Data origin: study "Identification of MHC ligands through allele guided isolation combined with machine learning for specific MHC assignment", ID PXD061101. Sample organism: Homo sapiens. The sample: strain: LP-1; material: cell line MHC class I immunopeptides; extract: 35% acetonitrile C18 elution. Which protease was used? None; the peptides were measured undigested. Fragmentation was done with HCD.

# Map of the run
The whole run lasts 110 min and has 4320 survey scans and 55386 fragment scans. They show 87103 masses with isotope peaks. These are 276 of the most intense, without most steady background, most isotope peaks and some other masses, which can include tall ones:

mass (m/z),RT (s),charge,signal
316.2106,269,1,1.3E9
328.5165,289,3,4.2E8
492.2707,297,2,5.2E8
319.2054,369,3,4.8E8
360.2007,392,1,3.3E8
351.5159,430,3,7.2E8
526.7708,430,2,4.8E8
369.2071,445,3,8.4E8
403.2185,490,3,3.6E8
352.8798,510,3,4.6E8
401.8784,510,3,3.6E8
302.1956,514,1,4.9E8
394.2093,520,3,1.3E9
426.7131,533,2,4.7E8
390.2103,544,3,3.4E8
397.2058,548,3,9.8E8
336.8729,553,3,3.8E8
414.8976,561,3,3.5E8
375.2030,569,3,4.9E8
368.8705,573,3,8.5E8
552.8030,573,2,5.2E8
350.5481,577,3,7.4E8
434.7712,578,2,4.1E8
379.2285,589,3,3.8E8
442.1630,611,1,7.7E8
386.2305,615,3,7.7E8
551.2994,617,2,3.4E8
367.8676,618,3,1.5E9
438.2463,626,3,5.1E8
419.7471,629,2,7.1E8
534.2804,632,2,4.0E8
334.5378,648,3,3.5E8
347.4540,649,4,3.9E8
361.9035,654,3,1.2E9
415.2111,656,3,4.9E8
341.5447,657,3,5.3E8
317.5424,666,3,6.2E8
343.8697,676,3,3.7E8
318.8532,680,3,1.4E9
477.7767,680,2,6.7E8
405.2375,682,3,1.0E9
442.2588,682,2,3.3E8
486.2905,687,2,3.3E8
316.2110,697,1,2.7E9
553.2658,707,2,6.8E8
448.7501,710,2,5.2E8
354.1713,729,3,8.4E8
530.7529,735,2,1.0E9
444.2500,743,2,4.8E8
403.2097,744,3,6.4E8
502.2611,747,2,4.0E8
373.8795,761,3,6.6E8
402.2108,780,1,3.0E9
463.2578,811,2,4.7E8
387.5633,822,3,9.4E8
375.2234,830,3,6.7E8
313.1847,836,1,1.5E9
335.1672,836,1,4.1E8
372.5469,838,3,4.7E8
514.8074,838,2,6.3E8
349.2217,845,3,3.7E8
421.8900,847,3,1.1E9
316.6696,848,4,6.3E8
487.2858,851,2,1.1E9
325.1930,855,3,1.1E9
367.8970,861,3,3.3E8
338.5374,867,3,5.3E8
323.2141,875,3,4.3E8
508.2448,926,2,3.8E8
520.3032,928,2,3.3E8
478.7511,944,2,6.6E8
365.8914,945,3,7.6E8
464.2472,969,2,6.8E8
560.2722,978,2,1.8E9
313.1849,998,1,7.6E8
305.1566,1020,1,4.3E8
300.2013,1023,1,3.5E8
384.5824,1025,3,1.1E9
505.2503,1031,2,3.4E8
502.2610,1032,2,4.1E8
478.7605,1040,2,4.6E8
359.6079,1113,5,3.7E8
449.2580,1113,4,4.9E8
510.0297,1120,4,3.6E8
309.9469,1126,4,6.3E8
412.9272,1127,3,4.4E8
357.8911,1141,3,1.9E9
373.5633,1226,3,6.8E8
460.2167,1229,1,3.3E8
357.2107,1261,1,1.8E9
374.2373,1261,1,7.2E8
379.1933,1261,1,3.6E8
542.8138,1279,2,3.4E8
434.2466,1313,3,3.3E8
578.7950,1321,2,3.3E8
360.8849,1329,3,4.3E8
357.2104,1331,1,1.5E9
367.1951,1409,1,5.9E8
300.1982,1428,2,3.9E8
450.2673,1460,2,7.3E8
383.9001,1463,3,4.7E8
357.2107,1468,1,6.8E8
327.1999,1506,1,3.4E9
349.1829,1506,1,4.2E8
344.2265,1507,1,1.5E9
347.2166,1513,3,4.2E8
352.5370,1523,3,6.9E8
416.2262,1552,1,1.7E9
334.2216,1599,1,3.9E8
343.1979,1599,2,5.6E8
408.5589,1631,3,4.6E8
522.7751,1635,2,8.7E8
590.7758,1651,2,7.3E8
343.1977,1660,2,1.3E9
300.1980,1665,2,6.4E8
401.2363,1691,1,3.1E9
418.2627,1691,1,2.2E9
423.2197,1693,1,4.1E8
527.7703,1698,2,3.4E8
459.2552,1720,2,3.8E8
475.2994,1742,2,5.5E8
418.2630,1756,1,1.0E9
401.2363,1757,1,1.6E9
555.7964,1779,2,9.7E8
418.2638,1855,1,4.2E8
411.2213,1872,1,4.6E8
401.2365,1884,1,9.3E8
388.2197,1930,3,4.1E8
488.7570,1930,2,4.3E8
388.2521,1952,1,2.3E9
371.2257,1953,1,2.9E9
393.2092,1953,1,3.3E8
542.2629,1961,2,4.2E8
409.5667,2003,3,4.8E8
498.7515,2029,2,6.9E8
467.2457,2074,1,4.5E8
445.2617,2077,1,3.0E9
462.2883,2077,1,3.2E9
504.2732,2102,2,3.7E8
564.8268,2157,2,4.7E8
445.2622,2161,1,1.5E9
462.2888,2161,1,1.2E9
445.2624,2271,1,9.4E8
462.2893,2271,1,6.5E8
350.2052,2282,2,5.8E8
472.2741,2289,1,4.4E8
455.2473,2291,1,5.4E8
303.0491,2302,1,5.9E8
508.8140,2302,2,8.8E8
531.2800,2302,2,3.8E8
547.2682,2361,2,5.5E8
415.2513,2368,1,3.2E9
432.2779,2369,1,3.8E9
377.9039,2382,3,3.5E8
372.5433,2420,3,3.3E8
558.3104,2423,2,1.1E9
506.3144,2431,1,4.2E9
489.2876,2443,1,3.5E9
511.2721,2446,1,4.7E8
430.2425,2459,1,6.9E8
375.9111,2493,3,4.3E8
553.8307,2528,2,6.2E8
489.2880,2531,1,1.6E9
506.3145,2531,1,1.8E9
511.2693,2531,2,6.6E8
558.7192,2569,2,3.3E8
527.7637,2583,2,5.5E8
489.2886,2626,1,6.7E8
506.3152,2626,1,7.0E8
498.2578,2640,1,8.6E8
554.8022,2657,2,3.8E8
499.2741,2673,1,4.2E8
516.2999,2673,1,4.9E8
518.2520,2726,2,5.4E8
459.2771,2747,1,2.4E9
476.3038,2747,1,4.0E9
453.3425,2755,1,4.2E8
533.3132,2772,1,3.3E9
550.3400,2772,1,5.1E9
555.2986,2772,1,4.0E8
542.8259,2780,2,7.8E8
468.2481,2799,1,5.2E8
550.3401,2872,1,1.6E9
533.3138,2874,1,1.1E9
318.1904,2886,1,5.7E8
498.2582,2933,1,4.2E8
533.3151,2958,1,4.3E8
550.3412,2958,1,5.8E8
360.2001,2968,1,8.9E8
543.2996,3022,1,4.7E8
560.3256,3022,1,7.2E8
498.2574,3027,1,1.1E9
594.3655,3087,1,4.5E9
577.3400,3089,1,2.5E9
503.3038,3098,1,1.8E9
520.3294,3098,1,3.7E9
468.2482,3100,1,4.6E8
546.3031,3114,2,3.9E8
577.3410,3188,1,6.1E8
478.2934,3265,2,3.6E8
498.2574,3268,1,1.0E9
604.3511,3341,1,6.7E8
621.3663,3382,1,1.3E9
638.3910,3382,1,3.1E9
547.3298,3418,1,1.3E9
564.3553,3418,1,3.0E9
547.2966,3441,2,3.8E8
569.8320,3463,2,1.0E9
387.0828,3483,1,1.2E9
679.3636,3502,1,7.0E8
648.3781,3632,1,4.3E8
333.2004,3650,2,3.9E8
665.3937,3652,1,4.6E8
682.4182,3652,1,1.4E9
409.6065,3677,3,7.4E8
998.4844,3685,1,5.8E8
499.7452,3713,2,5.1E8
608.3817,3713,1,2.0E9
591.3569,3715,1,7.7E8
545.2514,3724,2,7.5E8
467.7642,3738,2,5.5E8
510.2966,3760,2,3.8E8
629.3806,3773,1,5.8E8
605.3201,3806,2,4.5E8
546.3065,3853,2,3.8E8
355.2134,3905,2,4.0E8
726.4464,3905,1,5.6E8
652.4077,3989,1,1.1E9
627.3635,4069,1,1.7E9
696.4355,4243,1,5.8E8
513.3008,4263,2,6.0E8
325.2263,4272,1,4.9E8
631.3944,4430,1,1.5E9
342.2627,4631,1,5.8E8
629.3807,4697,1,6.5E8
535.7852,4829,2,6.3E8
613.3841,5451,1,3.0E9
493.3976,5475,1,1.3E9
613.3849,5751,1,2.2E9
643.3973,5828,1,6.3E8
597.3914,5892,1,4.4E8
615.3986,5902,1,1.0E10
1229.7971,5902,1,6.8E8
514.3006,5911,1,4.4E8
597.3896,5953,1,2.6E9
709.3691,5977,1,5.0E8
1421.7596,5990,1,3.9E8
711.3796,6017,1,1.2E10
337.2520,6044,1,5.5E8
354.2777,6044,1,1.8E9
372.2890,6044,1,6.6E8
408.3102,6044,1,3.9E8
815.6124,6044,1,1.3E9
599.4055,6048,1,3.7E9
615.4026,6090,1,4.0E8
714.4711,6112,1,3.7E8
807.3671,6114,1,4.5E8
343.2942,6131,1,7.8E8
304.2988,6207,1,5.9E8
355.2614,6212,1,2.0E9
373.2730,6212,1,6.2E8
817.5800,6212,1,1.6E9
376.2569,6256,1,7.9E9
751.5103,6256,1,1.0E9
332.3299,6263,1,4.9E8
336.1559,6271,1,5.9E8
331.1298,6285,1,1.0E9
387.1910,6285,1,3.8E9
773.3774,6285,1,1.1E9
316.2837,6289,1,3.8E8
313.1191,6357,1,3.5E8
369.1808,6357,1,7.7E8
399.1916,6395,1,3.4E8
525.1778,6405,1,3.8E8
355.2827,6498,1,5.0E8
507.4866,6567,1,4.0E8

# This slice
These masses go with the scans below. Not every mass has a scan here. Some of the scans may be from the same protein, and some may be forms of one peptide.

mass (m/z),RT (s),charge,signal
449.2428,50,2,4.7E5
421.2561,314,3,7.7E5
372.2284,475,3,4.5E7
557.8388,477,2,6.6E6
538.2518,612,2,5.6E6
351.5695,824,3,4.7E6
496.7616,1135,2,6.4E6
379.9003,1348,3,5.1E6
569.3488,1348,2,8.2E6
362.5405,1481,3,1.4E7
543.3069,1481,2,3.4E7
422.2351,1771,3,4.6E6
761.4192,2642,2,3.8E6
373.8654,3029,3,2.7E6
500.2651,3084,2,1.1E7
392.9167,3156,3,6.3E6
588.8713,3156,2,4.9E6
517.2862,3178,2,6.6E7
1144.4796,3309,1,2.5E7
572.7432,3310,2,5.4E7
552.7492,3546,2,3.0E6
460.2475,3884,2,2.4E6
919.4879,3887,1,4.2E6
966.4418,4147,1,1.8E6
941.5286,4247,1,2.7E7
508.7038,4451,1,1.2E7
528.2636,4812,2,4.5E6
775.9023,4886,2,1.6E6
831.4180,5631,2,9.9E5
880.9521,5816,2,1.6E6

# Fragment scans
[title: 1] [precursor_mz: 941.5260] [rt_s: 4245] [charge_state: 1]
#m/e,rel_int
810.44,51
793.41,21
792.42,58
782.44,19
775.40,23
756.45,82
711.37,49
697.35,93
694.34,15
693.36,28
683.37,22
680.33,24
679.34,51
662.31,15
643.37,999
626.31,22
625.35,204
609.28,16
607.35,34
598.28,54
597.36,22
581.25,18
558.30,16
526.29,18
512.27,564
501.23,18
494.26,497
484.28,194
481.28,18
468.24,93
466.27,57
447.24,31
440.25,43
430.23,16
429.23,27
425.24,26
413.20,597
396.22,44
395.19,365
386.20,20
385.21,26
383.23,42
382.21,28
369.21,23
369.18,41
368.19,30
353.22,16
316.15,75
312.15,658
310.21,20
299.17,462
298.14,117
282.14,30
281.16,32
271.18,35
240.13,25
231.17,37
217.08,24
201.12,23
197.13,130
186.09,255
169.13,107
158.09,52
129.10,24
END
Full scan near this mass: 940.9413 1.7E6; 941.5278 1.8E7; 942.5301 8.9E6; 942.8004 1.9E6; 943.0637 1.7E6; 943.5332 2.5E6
Potential peptides: {"NAIPVDTVL": 0.99}
Source protein: F-box DNA helicase 1 (FBH1, Q8NFZ0)
Fragment annotation: 231.17 is y2+, 447.24 is y4+, 643.37 is y6+, 756.45 is y7+, 186.09 is b2+, 299.17 is b3+, 396.22 is b4+, 711.37 is b7+, 810.44 is b8+, 429.23 is y4-H2O+, 625.35 is y6-H2O+, 693.36 is b7-H2O+, 694.34 is b7-NH3+, 792.42 is b8-H2O+, 793.41 is b8-NH3+, 158.09 is a2+, 271.18 is a3+, 683.37 is a7+, 782.44 is a8+, 298.14 is internal-VDT-H2O, 310.21 is internal-IPV, 312.15 is internal-PVD, 316.15 is internal-VDT, 413.20 is internal-PVDT, 425.24 is internal-IPVD, 512.27 is internal-PVDTV

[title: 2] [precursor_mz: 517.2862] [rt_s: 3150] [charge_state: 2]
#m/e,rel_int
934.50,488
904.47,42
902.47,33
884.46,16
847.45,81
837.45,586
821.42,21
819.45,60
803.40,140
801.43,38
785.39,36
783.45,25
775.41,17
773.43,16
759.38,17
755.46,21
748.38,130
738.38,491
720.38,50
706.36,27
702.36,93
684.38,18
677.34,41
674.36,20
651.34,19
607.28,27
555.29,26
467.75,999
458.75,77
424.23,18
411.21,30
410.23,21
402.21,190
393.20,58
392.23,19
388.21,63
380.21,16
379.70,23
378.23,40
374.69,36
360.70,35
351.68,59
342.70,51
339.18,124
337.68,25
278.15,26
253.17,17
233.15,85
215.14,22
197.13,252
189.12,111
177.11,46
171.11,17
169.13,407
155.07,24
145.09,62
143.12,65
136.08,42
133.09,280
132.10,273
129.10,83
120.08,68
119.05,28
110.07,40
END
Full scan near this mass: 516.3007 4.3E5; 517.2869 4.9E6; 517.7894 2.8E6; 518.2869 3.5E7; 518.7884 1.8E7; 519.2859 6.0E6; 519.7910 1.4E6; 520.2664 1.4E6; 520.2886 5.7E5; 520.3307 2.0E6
Potential peptides: {"VPVSRDFTL": 0.99}
Source protein: Type II inositol 1,4,5-trisphosphate 5-phosphatase (INPP5B, P32019)
Fragment annotation: 132.10 is y1+, 233.15 is y2+, 380.21 is y3+, 651.34 is y5+, 738.38 is y6+, 837.45 is y7+, 934.50 is y8+, 467.75 is y8++, 197.13 is b2+, 801.43 is b7+, 902.47 is b8+, 215.14 is y2-H2O+, 458.75 is y8-H2O++, 884.46 is b8-H2O+, 169.13 is a2+, 773.43 is a7+, 555.29 is internal-PVSRD, 702.36 is internal-PVSRDF, 120.08 is imm. F

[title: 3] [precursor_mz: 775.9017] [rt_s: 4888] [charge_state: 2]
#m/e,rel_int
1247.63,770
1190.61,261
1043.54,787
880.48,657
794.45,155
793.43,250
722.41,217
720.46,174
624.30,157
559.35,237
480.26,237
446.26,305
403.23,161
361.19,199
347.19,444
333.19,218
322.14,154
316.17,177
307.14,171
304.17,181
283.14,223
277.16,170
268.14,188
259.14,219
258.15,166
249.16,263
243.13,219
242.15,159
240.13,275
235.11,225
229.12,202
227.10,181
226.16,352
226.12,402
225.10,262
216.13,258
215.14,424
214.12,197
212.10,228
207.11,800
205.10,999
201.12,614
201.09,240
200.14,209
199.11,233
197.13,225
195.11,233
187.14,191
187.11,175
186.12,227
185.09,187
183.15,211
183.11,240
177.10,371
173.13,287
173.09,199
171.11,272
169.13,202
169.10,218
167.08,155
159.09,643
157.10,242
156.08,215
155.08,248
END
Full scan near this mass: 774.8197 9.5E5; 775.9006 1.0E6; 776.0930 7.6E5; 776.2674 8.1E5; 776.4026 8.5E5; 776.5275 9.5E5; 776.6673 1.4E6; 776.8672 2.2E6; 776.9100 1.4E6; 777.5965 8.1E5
Potential peptides: {"FGVGFYSAYLVAEK": 0.99}
Source protein: Heat shock protein HSP 90-beta (HSP90AB1, P08238) (or a close relative)
Fragment annotation: 347.19 is y3+, 446.26 is y4+, 559.35 is y5+, 722.41 is y6+, 880.48 is y8+, 1043.54 is y9+, 1190.61 is y10+, 1247.63 is y11+, 205.10 is b2+, 304.17 is b3+, 361.19 is b4+, 258.15 is y2-H2O+, 177.10 is a2+, 333.19 is a4+, 214.12 is internal-GVG, 322.14 is internal-YSA

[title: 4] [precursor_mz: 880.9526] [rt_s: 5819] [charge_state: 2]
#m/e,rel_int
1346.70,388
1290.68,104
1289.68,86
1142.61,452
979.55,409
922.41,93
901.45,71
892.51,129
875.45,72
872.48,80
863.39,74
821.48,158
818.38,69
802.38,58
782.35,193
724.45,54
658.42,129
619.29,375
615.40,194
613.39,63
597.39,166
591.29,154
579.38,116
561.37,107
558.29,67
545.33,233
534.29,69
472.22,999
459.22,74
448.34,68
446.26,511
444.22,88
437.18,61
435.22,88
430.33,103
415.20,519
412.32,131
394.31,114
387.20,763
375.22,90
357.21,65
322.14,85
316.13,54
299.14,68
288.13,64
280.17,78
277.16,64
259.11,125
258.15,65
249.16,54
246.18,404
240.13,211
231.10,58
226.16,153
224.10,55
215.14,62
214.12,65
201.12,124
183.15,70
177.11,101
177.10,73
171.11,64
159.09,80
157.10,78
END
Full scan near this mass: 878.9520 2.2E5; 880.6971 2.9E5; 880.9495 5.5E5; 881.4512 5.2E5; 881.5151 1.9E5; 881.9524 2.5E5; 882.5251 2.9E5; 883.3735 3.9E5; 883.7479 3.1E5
Potential peptides: {"[-17.0265]-QFGVGFYSAYLVAEKV": 0.99}
Source protein: Heat shock protein HSP 90-beta (HSP90AB1, P08238) (or a close relative)
Fragment annotation: 246.18 is y2+, 375.22 is y3+, 446.26 is y4+, 545.33 is y5+, 658.42 is y6+, 821.48 is y7+, 892.51 is y8+, 979.55 is y9+, 1142.61 is y10+, 1289.68 is y11+, 1346.70 is y12+, 259.11 is b2+, 316.13 is b3+, 415.20 is b4+, 472.22 is b5+, 619.29 is b6+, 782.35 is b7+, 357.21 is y3-H2O+, 922.41 is b9-H2O+, 288.13 is a3+, 387.20 is a4+, 444.22 is a5+, 591.29 is a6+, 157.10 is internal-GV, 171.11 is internal-VA, 214.12 is internal-GVG, 240.13 is internal-EK-H2O, 249.16 is internal-YL-CO, 258.15 is internal-EK, 277.16 is internal-YL, 322.14 is internal-YSA, 435.22 is internal-SAYL, 1290.68 is y11+ isotope

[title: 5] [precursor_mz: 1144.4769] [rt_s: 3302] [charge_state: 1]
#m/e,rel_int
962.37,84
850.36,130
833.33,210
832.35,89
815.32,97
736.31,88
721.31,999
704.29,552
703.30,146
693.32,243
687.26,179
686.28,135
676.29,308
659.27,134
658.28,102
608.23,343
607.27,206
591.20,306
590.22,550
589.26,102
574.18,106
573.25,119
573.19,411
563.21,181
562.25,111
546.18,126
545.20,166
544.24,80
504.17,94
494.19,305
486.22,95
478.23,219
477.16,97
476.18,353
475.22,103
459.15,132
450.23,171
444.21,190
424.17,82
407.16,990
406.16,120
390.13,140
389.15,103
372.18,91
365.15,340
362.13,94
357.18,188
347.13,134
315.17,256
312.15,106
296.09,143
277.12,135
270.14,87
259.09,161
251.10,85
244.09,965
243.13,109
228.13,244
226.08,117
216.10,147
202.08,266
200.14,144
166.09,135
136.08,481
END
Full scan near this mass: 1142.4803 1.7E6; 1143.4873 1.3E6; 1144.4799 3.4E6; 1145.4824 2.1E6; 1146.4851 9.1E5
Potential peptides: {"NEYSNIEEF": 0.99}
Source protein: Heterogeneous nuclear ribonucleoprotein D-like (HNRNPDL, O14979)
Fragment annotation: 166.09 is y1+, 424.17 is y3+, 244.09 is b2+, 407.16 is b3+, 494.19 is b4+, 608.23 is b5+, 721.31 is b6+, 850.36 is b7+, 277.12 is y2-H2O+, 406.16 is y3-H2O+, 476.18 is b4-H2O+, 477.16 is b4-NH3+, 590.22 is b5-H2O+, 591.20 is b5-NH3+, 703.30 is b6-H2O+, 704.29 is b6-NH3+, 832.35 is b7-H2O+, 833.33 is b7-NH3+, 962.37 is b8-NH3+, 216.10 is a2+, 693.32 is a6+, 200.14 is internal-NI-CO, 202.08 is internal-SN, 228.13 is internal-NI, 243.13 is internal-IE, 251.10 is internal-YS, 259.09 is internal-EE, 315.17 is internal-SNI, 347.13 is internal-YSN-H2O, 357.18 is internal-NIE, 365.15 is internal-YSN, 372.18 is internal-IEE, 444.21 is internal-SNIE, 478.23 is internal-YSNI, 486.22 is internal-NIEE, 136.08 is imm. Y

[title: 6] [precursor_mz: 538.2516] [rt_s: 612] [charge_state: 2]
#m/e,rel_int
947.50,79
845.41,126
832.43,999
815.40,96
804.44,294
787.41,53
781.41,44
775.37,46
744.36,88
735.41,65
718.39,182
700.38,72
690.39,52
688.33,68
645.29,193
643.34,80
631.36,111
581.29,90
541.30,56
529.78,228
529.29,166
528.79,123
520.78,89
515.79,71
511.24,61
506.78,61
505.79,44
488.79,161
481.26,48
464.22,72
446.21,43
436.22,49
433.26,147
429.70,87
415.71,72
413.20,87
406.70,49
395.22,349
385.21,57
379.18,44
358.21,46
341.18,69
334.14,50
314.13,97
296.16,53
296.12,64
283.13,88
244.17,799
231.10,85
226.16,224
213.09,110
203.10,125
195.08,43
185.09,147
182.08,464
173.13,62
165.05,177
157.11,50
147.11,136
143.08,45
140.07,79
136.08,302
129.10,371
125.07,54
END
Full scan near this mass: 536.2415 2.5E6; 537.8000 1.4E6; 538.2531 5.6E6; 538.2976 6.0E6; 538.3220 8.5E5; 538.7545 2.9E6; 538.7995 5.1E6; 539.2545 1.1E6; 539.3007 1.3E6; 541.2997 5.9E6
Potential peptides: {"ETTVKM[+15.9949]STY": 0.99}
Source protein: Endoplasmic reticulum aminopeptidase 2 (ERAP2, Q6P179)
Fragment annotation: 182.08 is y1+, 283.13 is y2+, 645.29 is y5+, 744.36 is y6+, 845.41 is y7+, 231.10 is b2+, 581.29 is y5-CH4SO+, 781.41 is y7-CH4SO+, 213.09 is b2-H2O+, 314.13 is b3-H2O+, 413.20 is b4-H2O+, 541.30 is b5-H2O+, 688.33 is b6-H2O+, 775.37 is b7-H2O+, 203.10 is a2+, 464.22 is internal-KM[+15.9949]ST, 136.08 is imm. Y

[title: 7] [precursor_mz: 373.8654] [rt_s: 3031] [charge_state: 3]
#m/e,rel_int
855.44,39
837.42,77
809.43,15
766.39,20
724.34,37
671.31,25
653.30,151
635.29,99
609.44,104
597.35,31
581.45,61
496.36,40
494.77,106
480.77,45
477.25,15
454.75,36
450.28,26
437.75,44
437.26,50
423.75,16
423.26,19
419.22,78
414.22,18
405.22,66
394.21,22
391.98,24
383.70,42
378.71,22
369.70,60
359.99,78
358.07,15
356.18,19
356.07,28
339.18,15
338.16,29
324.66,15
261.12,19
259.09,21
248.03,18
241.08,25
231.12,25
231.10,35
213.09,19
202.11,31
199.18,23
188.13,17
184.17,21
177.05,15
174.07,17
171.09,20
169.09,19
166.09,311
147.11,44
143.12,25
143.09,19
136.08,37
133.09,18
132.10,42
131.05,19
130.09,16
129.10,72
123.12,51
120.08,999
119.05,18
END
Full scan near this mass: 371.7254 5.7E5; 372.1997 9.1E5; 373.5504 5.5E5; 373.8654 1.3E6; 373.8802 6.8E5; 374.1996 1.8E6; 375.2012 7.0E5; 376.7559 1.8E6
Potential peptides: {"EEFKHIAVF": 0.98}
Source protein: Eukaryotic translation initiation factor 5B (EIF5B, O60841)
Fragment annotation: 166.09 is y1+, 259.09 is b2+, 671.31 is b5+, 855.44 is b7+, 241.08 is b2-H2O+, 653.30 is b5-H2O+, 766.39 is b6-H2O+, 383.70 is b6-H2O++, 837.42 is b7-H2O+, 419.22 is b7-H2O++, 231.10 is a2+, 450.28 is internal-KHIA, 120.08 is imm. F

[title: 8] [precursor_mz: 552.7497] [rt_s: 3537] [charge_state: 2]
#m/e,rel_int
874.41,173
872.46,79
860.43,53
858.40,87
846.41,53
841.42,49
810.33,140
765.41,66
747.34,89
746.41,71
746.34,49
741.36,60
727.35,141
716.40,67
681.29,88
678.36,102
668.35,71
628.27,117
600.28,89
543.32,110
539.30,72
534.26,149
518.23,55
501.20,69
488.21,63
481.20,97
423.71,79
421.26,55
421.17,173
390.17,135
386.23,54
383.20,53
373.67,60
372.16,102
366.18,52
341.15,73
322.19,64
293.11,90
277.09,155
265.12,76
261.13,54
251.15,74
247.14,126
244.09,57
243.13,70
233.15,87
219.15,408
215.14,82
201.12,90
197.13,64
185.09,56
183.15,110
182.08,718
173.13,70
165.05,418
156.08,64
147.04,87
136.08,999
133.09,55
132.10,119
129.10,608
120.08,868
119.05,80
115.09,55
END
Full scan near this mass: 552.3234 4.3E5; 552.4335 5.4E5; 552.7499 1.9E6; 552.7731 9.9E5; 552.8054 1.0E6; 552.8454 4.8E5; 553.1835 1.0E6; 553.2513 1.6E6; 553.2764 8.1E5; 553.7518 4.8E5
Potential peptides: {"LGAM[+15.9949]EEYLY": 0.70}
Source protein: Kelch-like protein 32 (KLHL32, Q96NJ5), if the peptide is right
Fragment annotation: 182.08 is y1+, 518.23 is b5+, 810.33 is b7+, 746.34 is b7-CH4SO+, 136.08 is imm. Y

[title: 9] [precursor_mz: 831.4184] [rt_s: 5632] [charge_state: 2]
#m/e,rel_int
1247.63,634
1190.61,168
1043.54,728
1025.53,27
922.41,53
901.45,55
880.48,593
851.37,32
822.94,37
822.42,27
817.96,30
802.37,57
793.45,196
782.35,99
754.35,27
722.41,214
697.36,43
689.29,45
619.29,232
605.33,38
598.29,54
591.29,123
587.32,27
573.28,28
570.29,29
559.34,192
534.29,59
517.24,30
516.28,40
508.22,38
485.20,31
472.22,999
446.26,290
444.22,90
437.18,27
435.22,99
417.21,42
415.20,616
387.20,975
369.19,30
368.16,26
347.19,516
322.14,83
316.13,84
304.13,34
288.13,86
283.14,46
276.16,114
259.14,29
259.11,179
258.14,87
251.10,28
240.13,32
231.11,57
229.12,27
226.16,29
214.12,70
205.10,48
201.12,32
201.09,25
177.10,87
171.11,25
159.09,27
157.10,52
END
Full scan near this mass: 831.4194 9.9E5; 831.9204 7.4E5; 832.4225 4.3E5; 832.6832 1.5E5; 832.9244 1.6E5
Compared with scan 4, the neutral mass is about 99.07 Da lighter. Shared peaks include that scan's b2+, b3+, b4+, b5+, b6+ and b7+. Shifted by that mass: scan 4's y3+ to 276.16 (y2+ here), y4+ to 347.19 (y3+ here), y5+ to 446.26 (y4+ here), y6+ to 559.34 (y5+ here), y7+ to 722.41 (y6+ here).
Potential peptides: {"[-17.0265]-QFGVGFYSAYLVAEK": 0.90}
Source protein: Heat shock protein HSP 90-beta (HSP90AB1, P08238) (or a close relative)
Fragment annotation: 276.16 is y2+, 347.19 is y3+, 446.26 is y4+, 559.34 is y5+, 722.41 is y6+, 793.45 is y7+, 880.48 is y8+, 1043.54 is y9+, 1190.61 is y10+, 1247.63 is y11+, 259.11 is b2+, 316.13 is b3+, 415.20 is b4+, 472.22 is b5+, 619.29 is b6+, 782.35 is b7+, 258.14 is y2-H2O+, 1025.53 is y9-H2O+, 851.37 is b8-H2O+, 922.41 is b9-H2O+, 231.11 is a2+, 288.13 is a3+, 387.20 is a4+, 444.22 is a5+, 591.29 is a6+, 754.35 is a7+, 157.10 is internal-GV, 171.11 is internal-VA, 177.10 is internal-FG-CO, 201.09 is internal-AE, 205.10 is internal-FG, 214.12 is internal-GVG, 251.10 is internal-YS, 304.13 is internal-YSA-H2O, 322.14 is internal-YSA, 368.16 is internal-GFY, 435.22 is internal-SAYL, 485.20 is internal-YSAY

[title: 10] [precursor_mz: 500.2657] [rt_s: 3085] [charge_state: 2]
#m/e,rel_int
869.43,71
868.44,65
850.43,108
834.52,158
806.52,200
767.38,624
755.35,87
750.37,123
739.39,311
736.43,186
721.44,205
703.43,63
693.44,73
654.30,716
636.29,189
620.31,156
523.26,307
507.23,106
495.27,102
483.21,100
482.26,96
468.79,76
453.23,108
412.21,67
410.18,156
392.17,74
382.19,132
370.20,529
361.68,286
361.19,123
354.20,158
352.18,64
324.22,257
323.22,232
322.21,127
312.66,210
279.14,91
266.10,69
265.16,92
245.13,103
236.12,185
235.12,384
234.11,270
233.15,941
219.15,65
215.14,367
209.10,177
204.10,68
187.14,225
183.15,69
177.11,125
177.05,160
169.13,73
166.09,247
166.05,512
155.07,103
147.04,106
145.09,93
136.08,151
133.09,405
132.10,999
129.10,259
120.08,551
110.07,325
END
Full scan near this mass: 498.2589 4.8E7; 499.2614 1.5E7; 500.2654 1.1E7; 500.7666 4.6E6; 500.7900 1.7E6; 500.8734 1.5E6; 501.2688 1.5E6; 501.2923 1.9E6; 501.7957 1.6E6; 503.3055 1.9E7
Potential peptides: {"FPHASNITL": 0.99}
Source protein: Torsin-1A (TOR1A, O14656)
Fragment annotation: 132.10 is y1+, 233.15 is y2+, 245.13 is b2+, 382.19 is b3+, 453.23 is b4+, 654.30 is b6+, 767.38 is b7+, 868.44 is b8+, 215.14 is y2-H2O+, 636.29 is b6-H2O+, 850.43 is b8-H2O+, 739.39 is a7+, 410.18 is internal-HASN, 507.23 is internal-PHASN, 620.31 is internal-PHASNI, 110.07 is imm. H, 120.08 is imm. F

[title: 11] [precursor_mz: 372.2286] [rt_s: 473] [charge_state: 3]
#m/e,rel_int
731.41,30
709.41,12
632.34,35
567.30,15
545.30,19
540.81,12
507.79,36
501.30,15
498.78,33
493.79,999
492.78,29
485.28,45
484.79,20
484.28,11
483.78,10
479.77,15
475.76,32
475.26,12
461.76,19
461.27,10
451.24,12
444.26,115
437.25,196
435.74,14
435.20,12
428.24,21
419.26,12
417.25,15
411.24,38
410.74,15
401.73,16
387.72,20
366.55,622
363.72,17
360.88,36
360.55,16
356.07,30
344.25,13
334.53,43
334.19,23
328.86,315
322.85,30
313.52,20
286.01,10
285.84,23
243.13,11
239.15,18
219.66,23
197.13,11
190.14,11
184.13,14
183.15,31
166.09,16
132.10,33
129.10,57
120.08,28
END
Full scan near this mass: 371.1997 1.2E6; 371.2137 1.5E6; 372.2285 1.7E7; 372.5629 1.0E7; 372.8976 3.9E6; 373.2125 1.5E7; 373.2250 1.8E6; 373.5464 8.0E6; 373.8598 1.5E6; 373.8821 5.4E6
Potential peptides: {"KVRVSQREL": 0.99}
Source protein: Apoptosis regulatory protein Siva (SIVA1, O15304)
Fragment annotation: 132.10 is y1+, 417.25 is y3+, 545.30 is y4+, 632.34 is y5+, 731.41 is y6+, 444.26 is y7++, 493.79 is y8++, 243.13 is y2-H2O+, 435.74 is y7-NH3++, 484.79 is y8-H2O++, 485.28 is y8-NH3++, 184.13 is b3-NH3++, 419.26 is b7-NH3++, 483.78 is b8-NH3++, 366.55 is prec-NH3+++, 484.28 is b8-NH3++ isotope

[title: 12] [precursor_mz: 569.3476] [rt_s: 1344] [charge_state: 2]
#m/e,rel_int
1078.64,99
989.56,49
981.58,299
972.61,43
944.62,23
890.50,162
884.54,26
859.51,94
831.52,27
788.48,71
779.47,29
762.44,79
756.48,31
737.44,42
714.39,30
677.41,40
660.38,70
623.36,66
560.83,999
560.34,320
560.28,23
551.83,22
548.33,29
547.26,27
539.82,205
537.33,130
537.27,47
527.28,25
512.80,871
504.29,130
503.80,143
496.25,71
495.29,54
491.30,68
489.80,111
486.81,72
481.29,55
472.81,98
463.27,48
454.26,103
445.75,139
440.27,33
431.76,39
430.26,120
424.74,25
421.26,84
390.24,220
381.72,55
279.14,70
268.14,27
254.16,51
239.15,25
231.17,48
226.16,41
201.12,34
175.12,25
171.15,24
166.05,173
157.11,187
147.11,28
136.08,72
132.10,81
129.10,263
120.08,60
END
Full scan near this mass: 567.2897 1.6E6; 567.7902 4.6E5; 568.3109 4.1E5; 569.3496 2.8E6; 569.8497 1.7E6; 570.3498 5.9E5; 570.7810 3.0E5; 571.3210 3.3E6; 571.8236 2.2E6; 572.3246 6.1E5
Potential peptides: {"RPQLQRQVL": 0.99}
Source protein: Tonsoku-like protein (TONSL, Q96HA7)
Fragment annotation: 132.10 is y1+, 231.17 is y2+, 756.48 is y6+, 884.54 is y7+, 981.58 is y8+, 491.30 is y8++, 254.16 is b2+, 623.36 is b5+, 779.47 is b6+, 390.24 is b6++, 454.26 is b7++, 503.80 is b8++, 239.15 is b4-H2O++, 762.44 is b6-NH3+, 381.72 is b6-NH3++, 890.50 is b7-NH3+, 445.75 is b7-NH3++, 989.56 is b8-NH3+, 495.29 is b8-NH3++, 560.34 is prec-H2O++, 560.83 is prec-NH3++

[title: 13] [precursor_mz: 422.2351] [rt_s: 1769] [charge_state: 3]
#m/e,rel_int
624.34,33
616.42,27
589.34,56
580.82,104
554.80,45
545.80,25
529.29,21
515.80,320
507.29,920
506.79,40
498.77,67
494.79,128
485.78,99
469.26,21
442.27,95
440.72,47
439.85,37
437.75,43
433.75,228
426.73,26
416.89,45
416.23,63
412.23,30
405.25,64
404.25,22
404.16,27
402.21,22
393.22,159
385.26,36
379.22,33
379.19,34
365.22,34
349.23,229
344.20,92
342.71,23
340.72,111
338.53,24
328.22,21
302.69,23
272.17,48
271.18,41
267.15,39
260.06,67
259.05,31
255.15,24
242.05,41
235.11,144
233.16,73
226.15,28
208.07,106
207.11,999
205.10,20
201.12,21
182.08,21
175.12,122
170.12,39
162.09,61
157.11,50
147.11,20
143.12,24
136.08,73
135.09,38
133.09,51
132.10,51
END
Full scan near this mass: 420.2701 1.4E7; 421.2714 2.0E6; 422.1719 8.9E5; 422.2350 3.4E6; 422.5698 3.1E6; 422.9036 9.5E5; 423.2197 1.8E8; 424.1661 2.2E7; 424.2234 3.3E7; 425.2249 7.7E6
Potential peptides: {"SFFGERRIPR": 0.99}
Source protein: Alpha-ketoglutarate-dependent dioxygenase alkB homolog 7, mitochondrial (ALKBH7, Q9BT30)
Fragment annotation: 175.12 is y1+, 272.17 is y2+, 385.26 is y3+, 271.18 is y4++, 349.23 is y5++, 442.27 is y7++, 515.80 is y8++, 344.20 is y8+++, 589.34 is y9++, 393.22 is y9+++, 235.11 is b2+, 440.72 is b7++, 545.80 is b9++, 157.11 is y1-H2O+, 255.15 is y2-NH3+, 340.72 is y5-NH3++, 433.75 is y7-NH3++, 506.79 is y8-H2O++, 507.29 is y8-NH3++, 580.82 is y9-NH3++, 207.11 is a2+, 416.23 is prec-H2O+++, 205.10 is internal-FG

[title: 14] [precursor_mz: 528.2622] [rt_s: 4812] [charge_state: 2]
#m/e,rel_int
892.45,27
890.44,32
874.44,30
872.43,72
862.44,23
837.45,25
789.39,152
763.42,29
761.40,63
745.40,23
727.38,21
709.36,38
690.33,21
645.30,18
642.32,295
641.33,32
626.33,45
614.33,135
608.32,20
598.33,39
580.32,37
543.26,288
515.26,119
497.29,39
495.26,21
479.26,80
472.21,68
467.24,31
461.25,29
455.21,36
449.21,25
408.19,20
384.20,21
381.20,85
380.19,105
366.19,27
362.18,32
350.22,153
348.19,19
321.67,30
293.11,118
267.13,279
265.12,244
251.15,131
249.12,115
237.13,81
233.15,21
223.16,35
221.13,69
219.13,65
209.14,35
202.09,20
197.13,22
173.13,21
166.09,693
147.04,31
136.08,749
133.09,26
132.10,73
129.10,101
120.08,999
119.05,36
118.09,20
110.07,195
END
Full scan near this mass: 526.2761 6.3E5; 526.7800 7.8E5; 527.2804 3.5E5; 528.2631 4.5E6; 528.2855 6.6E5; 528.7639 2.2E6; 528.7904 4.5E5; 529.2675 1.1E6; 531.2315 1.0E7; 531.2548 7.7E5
Potential peptides: {"YELHVFTF": 0.99}
Source protein: RNA polymerase II subunit A C-terminal domain phosphatase (CTDP1, Q9Y5B0)
Fragment annotation: 166.09 is y1+, 267.13 is y2+, 763.42 is y6+, 892.45 is y7+, 293.11 is b2+, 543.26 is b4+, 642.32 is b5+, 321.67 is b5++, 789.39 is b6+, 890.44 is b7+, 249.12 is y2-H2O+, 495.26 is y4-H2O+, 745.40 is y6-H2O+, 874.44 is y7-H2O+, 872.43 is b7-H2O+, 265.12 is a2+, 515.26 is a4+, 614.33 is a5+, 761.40 is a6+, 862.44 is a7+, 209.14 is internal-HV-CO, 223.16 is internal-LH-CO, 237.13 is internal-HV, 251.15 is internal-LH, 348.19 is internal-VFT, 350.22 is internal-LHV, 362.18 is internal-ELH-H2O, 380.19 is internal-ELH, 384.20 is internal-HVF, 479.26 is internal-ELHV, 497.29 is internal-LHVF, 110.07 is imm. H, 120.08 is imm. F, 136.08 is imm. Y

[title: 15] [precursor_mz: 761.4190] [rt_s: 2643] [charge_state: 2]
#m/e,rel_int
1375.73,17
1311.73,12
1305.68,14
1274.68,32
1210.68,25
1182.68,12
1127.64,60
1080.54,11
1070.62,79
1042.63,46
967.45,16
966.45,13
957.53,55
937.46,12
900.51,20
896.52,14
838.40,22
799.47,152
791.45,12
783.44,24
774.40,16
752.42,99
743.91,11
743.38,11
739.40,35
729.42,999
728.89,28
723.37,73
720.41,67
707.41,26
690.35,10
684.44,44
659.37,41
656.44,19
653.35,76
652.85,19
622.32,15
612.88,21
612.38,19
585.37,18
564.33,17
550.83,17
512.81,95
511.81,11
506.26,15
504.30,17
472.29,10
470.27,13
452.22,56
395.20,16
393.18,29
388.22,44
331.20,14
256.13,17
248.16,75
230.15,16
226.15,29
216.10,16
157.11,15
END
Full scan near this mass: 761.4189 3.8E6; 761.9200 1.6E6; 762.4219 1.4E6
Potential peptides: {"RTLTIVDTGIGM[+15.9949]TK": 0.50, "RTLTLVDTGIGM[+15.9949]TK": 0.50}
These differ only by I and L, which have the same mass.
Source protein: Heat shock protein HSP 90-beta (HSP90AB1, P08238) (or a close relative)
Fragment annotation, assuming the first: 248.16 is y2+, 395.20 is y3+, 452.22 is y4+, 622.32 is y6+, 723.37 is y7+, 838.40 is y8+, 937.46 is y9+, 472.29 is b4+, 585.37 is b5+, 684.44 is b6+, 799.47 is b7+, 900.51 is b8+, 957.53 is b9+, 1070.62 is b10+, 1127.64 is b11+, 564.33 is b11++, 1274.68 is b12+, 1375.73 is b13+, 230.15 is y2-H2O+, 331.20 is y3-CH4SO+, 388.22 is y4-CH4SO+, 659.37 is y7-CH4SO+, 774.40 is y8-CH4SO+, 470.27 is b9-H2O++, 1210.68 is b12-CH4SO+, 1311.73 is b13-CH4SO+, 656.44 is a6+, 1042.63 is a10+, 729.42 is prec-CH4SO++, 752.42 is prec-H2O++

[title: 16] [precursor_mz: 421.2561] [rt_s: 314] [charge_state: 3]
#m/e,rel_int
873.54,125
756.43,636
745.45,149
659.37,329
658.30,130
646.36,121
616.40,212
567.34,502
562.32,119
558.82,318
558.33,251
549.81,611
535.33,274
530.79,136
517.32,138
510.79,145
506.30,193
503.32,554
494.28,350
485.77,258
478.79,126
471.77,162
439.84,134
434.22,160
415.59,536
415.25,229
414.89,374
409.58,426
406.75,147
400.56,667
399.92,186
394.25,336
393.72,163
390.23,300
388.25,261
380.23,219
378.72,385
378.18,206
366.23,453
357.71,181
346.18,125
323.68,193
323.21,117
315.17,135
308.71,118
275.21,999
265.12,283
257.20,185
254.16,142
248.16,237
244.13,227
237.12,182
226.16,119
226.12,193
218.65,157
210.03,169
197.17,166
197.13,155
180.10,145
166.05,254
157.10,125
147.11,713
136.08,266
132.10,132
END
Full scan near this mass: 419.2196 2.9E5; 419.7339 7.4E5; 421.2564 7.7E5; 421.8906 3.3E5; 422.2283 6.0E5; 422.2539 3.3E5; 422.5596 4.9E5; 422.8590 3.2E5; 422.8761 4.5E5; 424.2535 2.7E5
Potential peptides: {"KLM[+15.9949]KEILDKK": 0.99}
Source protein: Heat shock protein HSP 90-beta (HSP90AB1, P08238) (or a close relative)
Fragment annotation: 147.11 is y1+, 275.21 is y2+, 390.23 is y3+, 503.32 is y4+, 616.40 is y5+, 308.71 is y5++, 745.45 is y6+, 873.54 is y7+, 510.79 is y8++, 567.34 is y9++, 517.32 is b4+, 646.36 is b5+, 323.68 is b5++, 380.23 is b6++, 494.28 is b8++, 558.33 is b9++, 257.20 is y2-H2O+, 478.79 is y8-CH4SO++, 535.33 is y9-CH4SO++, 558.82 is y9-NH3++, 315.17 is b5-NH3++, 485.77 is b8-NH3++, 549.81 is b9-NH3++, 399.92 is prec-CH4SO+++, 415.25 is prec-H2O+++, 415.59 is prec-NH3+++, 244.13 is internal-DK

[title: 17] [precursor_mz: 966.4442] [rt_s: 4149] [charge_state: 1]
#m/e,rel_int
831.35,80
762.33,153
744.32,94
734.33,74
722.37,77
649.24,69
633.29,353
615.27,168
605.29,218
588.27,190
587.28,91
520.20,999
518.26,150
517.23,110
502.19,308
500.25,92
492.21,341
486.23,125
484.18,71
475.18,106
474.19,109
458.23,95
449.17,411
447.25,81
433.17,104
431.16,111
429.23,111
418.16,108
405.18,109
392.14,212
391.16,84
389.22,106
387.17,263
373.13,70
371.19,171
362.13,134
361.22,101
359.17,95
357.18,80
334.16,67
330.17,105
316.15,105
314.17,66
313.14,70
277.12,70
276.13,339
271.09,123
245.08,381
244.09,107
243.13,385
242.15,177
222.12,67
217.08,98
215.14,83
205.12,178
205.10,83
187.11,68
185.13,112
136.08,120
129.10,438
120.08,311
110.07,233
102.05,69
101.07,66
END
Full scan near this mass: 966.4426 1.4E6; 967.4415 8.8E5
Potential peptides: {"DEFGALESV": 0.99}
Source protein: Glycine cleavage system H protein, mitochondrial (GCSH, P23434)
Fragment annotation: 205.12 is y2+, 334.16 is y3+, 447.25 is y4+, 722.37 is y7+, 245.08 is b2+, 392.14 is b3+, 449.17 is b4+, 520.20 is b5+, 633.29 is b6+, 762.33 is b7+, 187.11 is y2-H2O+, 316.15 is y3-H2O+, 429.23 is y4-H2O+, 431.16 is b4-H2O+, 502.19 is b5-H2O+, 615.27 is b6-H2O+, 744.32 is b7-H2O+, 831.35 is b8-H2O+, 217.08 is a2+, 492.21 is a5+, 605.29 is a6+, 734.33 is a7+, 185.13 is internal-AL, 205.10 is internal-FG, 215.14 is internal-LE-CO, 242.15 is internal-GAL, 243.13 is internal-LE, 276.13 is internal-FGA, 277.12 is internal-EF, 314.17 is internal-ALE, 330.17 is internal-LES, 371.19 is internal-GALE, 389.22 is internal-FGAL, 405.18 is internal-EFGA, 102.05 is imm. E, 120.08 is imm. F

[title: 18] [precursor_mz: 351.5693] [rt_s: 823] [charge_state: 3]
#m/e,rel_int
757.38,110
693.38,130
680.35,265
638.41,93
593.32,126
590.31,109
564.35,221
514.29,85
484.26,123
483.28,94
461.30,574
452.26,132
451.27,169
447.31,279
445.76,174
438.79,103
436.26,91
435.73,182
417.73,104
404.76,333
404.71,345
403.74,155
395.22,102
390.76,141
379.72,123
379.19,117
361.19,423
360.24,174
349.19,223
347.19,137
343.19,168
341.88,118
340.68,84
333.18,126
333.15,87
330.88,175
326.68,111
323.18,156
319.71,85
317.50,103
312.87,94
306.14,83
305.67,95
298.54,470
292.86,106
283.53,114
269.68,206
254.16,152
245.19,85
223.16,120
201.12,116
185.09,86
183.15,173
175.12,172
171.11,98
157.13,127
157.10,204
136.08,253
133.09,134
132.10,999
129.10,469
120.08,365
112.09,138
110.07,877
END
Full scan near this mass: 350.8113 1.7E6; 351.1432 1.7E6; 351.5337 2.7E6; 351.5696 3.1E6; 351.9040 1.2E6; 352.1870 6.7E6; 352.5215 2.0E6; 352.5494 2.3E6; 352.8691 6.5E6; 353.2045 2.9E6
Potential peptides: {"RPKQKVALL": 0.99}
Source protein: Chromosome transmission fidelity protein 18 homolog (CHTF18, Q8WVB6)
Fragment annotation: 132.10 is y1+, 245.19 is y2+, 254.16 is b2+, 638.41 is b5+, 319.71 is b5++, 404.76 is b7++, 461.30 is b8++, 360.24 is b6-H2O++, 112.09 is imm. R-NH3

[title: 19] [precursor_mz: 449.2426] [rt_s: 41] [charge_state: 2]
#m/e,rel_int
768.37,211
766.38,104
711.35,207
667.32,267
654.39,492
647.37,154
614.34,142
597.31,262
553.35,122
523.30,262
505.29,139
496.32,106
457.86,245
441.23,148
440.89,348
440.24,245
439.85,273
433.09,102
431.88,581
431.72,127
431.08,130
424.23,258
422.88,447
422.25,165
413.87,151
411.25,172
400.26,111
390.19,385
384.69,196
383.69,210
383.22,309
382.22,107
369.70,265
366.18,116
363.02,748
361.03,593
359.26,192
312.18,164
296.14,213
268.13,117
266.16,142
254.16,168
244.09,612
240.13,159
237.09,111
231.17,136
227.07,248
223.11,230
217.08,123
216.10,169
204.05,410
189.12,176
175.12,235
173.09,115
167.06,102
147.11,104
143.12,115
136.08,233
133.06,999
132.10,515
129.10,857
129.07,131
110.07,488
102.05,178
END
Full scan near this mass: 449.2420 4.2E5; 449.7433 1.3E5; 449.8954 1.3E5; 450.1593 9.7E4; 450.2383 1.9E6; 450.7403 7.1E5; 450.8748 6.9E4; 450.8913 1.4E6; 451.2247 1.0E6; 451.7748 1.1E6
Potential peptides: {"DQTGHKVL": 0.99}
Source protein: Adhesion G protein-coupled receptor E2 (ADGRE2, Q9UHX3)
Fragment annotation: 132.10 is y1+, 231.17 is y2+, 359.26 is y3+, 496.32 is y4+, 553.35 is y5+, 654.39 is y6+, 244.09 is b2+, 667.32 is b6+, 766.38 is b7+, 383.69 is b7++, 383.22 is y7-NH3++, 227.07 is b2-NH3+, 216.10 is a2+, 440.24 is prec-H2O++, 296.14 is internal-TGH, 422.25 is internal-GHKV, 424.23 is internal-TGHK, 110.07 is imm. H
Another precursor seems to contribute: RPQSGANGL, charge 2, m/z 450.24; its peaks: 189.12 is y2+, 254.16 is b2+, 382.22 is b3+, 597.31 is b6+, 711.35 is b7+, 768.37 is b8+

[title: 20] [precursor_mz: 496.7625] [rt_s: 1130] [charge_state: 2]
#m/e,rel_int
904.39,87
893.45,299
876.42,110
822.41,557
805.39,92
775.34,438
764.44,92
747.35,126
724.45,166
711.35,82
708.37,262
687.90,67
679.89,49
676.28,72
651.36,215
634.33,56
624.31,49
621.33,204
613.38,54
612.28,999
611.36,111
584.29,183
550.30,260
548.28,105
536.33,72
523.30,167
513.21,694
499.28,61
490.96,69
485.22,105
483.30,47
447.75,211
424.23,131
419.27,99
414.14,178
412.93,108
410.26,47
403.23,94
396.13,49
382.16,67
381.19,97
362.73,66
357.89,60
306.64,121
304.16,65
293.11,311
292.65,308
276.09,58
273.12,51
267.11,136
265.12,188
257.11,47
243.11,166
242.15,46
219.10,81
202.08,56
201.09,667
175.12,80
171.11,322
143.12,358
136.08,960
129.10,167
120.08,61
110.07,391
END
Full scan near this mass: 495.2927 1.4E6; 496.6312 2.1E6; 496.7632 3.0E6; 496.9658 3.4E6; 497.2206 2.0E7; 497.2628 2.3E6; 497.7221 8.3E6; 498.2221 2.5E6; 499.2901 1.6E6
Potential peptides: {"VANSAFVER": 0.99}
Source protein: Heat shock protein HSP 90-beta (HSP90AB1, P08238) (or a close relative)
Fragment annotation: 175.12 is y1+, 304.16 is y2+, 403.23 is y3+, 550.30 is y4+, 621.33 is y5+, 708.37 is y6+, 822.41 is y7+, 893.45 is y8+, 171.11 is b2+, 805.39 is y7-NH3+, 876.42 is y8-NH3+, 143.12 is a2+, 273.12 is internal-ANS, 120.08 is imm. F

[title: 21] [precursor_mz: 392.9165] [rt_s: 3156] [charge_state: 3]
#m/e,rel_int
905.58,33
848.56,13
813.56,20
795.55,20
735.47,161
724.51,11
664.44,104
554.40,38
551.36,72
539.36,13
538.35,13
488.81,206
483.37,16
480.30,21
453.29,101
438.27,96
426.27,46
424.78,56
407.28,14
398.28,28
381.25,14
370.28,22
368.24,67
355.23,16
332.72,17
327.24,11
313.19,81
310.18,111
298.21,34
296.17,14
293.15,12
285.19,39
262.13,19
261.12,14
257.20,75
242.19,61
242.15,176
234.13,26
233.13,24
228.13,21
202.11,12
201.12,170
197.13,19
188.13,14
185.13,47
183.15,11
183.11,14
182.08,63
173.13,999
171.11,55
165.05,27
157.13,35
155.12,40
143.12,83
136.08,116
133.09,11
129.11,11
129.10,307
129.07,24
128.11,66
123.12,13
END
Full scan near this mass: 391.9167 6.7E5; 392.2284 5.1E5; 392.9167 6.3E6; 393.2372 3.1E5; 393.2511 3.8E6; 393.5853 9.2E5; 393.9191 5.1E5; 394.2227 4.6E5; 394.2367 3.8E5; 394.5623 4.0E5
Potential peptides: {"TVAGLALIKKY": 0.99}
Source protein: Nicotinamide phosphoribosyltransferase (NAMPT, P43490)
Fragment annotation: 182.08 is y1+, 310.18 is y2+, 438.27 is y3+, 551.36 is y4+, 664.44 is y5+, 332.72 is y5++, 735.47 is y6+, 368.24 is y6++, 848.56 is y7+, 424.78 is y7++, 905.58 is y8+, 453.29 is y8++, 488.81 is y9++, 538.35 is y10++, 201.12 is b2+, 293.15 is y2-NH3+, 480.30 is y9-NH3++, 183.11 is b2-H2O+, 173.13 is a2+, 129.07 is internal-AG, 143.12 is internal-VA-CO, 157.13 is internal-LA-CO, 171.11 is internal-VA, 185.13 is internal-LA, 228.13 is internal-VAG, 242.15 is internal-AGL, 242.19 is internal-IK, 257.20 is internal-KK, 298.21 is internal-LAL, 313.19 is internal-AGLA, 355.23 is internal-GLAL, 370.28 is internal-IKK, 483.37 is internal-LIKK, 136.08 is imm. Y

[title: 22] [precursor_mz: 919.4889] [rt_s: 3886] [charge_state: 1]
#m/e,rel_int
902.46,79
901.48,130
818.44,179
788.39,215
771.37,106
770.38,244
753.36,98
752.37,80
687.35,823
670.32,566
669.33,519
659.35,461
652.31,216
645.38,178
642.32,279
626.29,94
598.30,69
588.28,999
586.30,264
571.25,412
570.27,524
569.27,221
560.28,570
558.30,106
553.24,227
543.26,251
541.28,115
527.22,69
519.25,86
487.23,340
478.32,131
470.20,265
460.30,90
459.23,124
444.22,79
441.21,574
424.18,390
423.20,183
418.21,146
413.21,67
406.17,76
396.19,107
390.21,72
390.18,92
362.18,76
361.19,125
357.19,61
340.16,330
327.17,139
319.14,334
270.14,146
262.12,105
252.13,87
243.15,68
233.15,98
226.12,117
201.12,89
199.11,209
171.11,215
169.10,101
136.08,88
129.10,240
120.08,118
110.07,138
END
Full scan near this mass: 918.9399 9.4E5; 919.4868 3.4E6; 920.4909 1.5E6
Potential peptides: {"TPAGNFVTL": 0.99}
Source protein: Nicotinamide phosphoribosyltransferase (NAMPT, P43490)
Fragment annotation: 233.15 is y2+, 818.44 is y8+, 199.11 is b2+, 270.14 is b3+, 327.17 is b4+, 441.21 is b5+, 588.28 is b6+, 687.35 is b7+, 788.39 is b8+, 423.20 is b5-H2O+, 424.18 is b5-NH3+, 570.27 is b6-H2O+, 571.25 is b6-NH3+, 669.33 is b7-H2O+, 670.32 is b7-NH3+, 770.38 is b8-H2O+, 771.37 is b8-NH3+, 171.11 is a2+, 413.21 is a5+, 560.28 is a6+, 659.35 is a7+, 901.48 is prec-H2O+, 902.46 is prec-NH3+, 169.10 is internal-PA, 201.12 is internal-VT, 226.12 is internal-PAG, 262.12 is internal-NF, 319.14 is internal-GNF, 340.16 is internal-PAGN, 361.19 is internal-NFV, 390.18 is internal-AGNF, 418.21 is internal-GNFV, 487.23 is internal-PAGNF, 586.30 is internal-PAGNFV, 120.08 is imm. F

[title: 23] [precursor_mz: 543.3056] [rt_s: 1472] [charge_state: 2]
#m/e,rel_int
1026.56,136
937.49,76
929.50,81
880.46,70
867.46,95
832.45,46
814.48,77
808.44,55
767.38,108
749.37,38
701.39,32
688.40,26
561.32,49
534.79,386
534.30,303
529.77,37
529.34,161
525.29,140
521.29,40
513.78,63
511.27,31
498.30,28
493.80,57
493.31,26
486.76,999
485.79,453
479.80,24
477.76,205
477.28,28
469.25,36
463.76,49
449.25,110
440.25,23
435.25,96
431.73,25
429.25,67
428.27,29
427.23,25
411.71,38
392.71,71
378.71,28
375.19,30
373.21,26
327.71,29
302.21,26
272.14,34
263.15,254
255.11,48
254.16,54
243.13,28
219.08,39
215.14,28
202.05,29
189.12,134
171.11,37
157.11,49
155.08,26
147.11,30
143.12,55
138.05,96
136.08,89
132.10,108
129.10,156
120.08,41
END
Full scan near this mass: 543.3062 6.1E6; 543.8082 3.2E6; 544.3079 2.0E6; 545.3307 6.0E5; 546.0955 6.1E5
Potential peptides: {"RPRDASTLGL": 0.99}
Source protein: Dual E2 ubiquitin-conjugating enzyme/E3 ubiquitin-protein ligase BIRC6 (BIRC6, Q9NR09)
Fragment annotation: 132.10 is y1+, 189.12 is y2+, 302.21 is y3+, 561.32 is y6+, 832.45 is y8+, 929.50 is y9+, 254.16 is b2+, 525.29 is b4+, 392.71 is b7++, 449.25 is b8++, 477.76 is b9++, 171.11 is y2-H2O+, 767.38 is b7-NH3+, 880.46 is b8-NH3+, 440.25 is b8-H2O++, 937.49 is b9-NH3+, 469.25 is b9-NH3++, 534.30 is prec-H2O++, 534.79 is prec-NH3++, 373.21 is internal-ASTL

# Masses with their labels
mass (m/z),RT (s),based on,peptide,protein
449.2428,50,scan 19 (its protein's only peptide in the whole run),DQTGHKVL,ADGRE2 (rests on one peptide)
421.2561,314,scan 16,KLM[+15.9949]KEILDKK,HSP90AB1 (or a close relative)
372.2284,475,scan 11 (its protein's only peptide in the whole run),KVRVSQREL,SIVA1 (rests on one peptide)
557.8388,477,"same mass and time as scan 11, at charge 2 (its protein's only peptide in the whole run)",KVRVSQREL,SIVA1 (rests on one peptide)
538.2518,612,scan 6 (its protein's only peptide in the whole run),ETTVKM[+15.9949]STY,ERAP2 (rests on one peptide)
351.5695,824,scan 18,RPKQKVALL,CHTF18
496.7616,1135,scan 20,VANSAFVER,HSP90AB1 (or a close relative)
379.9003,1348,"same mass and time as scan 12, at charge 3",RPQLQRQVL,TONSL
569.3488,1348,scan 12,RPQLQRQVL,TONSL
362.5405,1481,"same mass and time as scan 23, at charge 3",RPRDASTLGL,BIRC6
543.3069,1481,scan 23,RPRDASTLGL,BIRC6
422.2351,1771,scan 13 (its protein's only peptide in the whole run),SFFGERRIPR,ALKBH7 (rests on one peptide)
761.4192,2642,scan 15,RTLTIVDTGIGM[+15.9949]TK (I or L uncertain),HSP90AB1 (or a close relative)
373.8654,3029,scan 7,EEFKHIAVF,EIF5B
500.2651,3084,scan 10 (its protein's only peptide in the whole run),FPHASNITL,TOR1A (rests on one peptide)
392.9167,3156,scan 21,TVAGLALIKKY,NAMPT
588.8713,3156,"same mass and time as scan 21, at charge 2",TVAGLALIKKY,NAMPT
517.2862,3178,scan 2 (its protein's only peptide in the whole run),VPVSRDFTL,INPP5B (rests on one peptide)
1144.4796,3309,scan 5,NEYSNIEEF,HNRNPDL
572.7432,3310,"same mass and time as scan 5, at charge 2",NEYSNIEEF,HNRNPDL
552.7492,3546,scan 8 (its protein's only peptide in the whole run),LGAM[+15.9949]EEYLY (uncertain),"KLHL32, if the peptide is right (rests on one peptide)"
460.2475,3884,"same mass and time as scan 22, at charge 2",TPAGNFVTL,NAMPT
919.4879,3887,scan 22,TPAGNFVTL,NAMPT
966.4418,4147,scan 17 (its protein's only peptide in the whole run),DEFGALESV,GCSH (rests on one peptide)
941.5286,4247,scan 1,NAIPVDTVL,FBH1
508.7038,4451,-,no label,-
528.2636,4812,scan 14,YELHVFTF,CTDP1
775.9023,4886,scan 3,FGVGFYSAYLVAEK,HSP90AB1 (or a close relative)
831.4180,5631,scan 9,[-17.0265]-QFGVGFYSAYLVAEK,HSP90AB1 (or a close relative)
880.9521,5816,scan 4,[-17.0265]-QFGVGFYSAYLVAEKV,HSP90AB1 (or a close relative)

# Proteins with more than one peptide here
- Scans 3, 4, 9, 15, 16 and 20: 6 peptides of Heat shock protein HSP 90-beta (HSP90AB1, P08238). These scans cover residues 82-95, 128-143, 494-502 and 565-574 of its 724 residues. Each could also come from a close relative.
- Scans 21 and 22: 2 peptides of Nicotinamide phosphoribosyltransferase (NAMPT, P43490). These scans cover residues 220-230 and 435-443 of its 491 residues.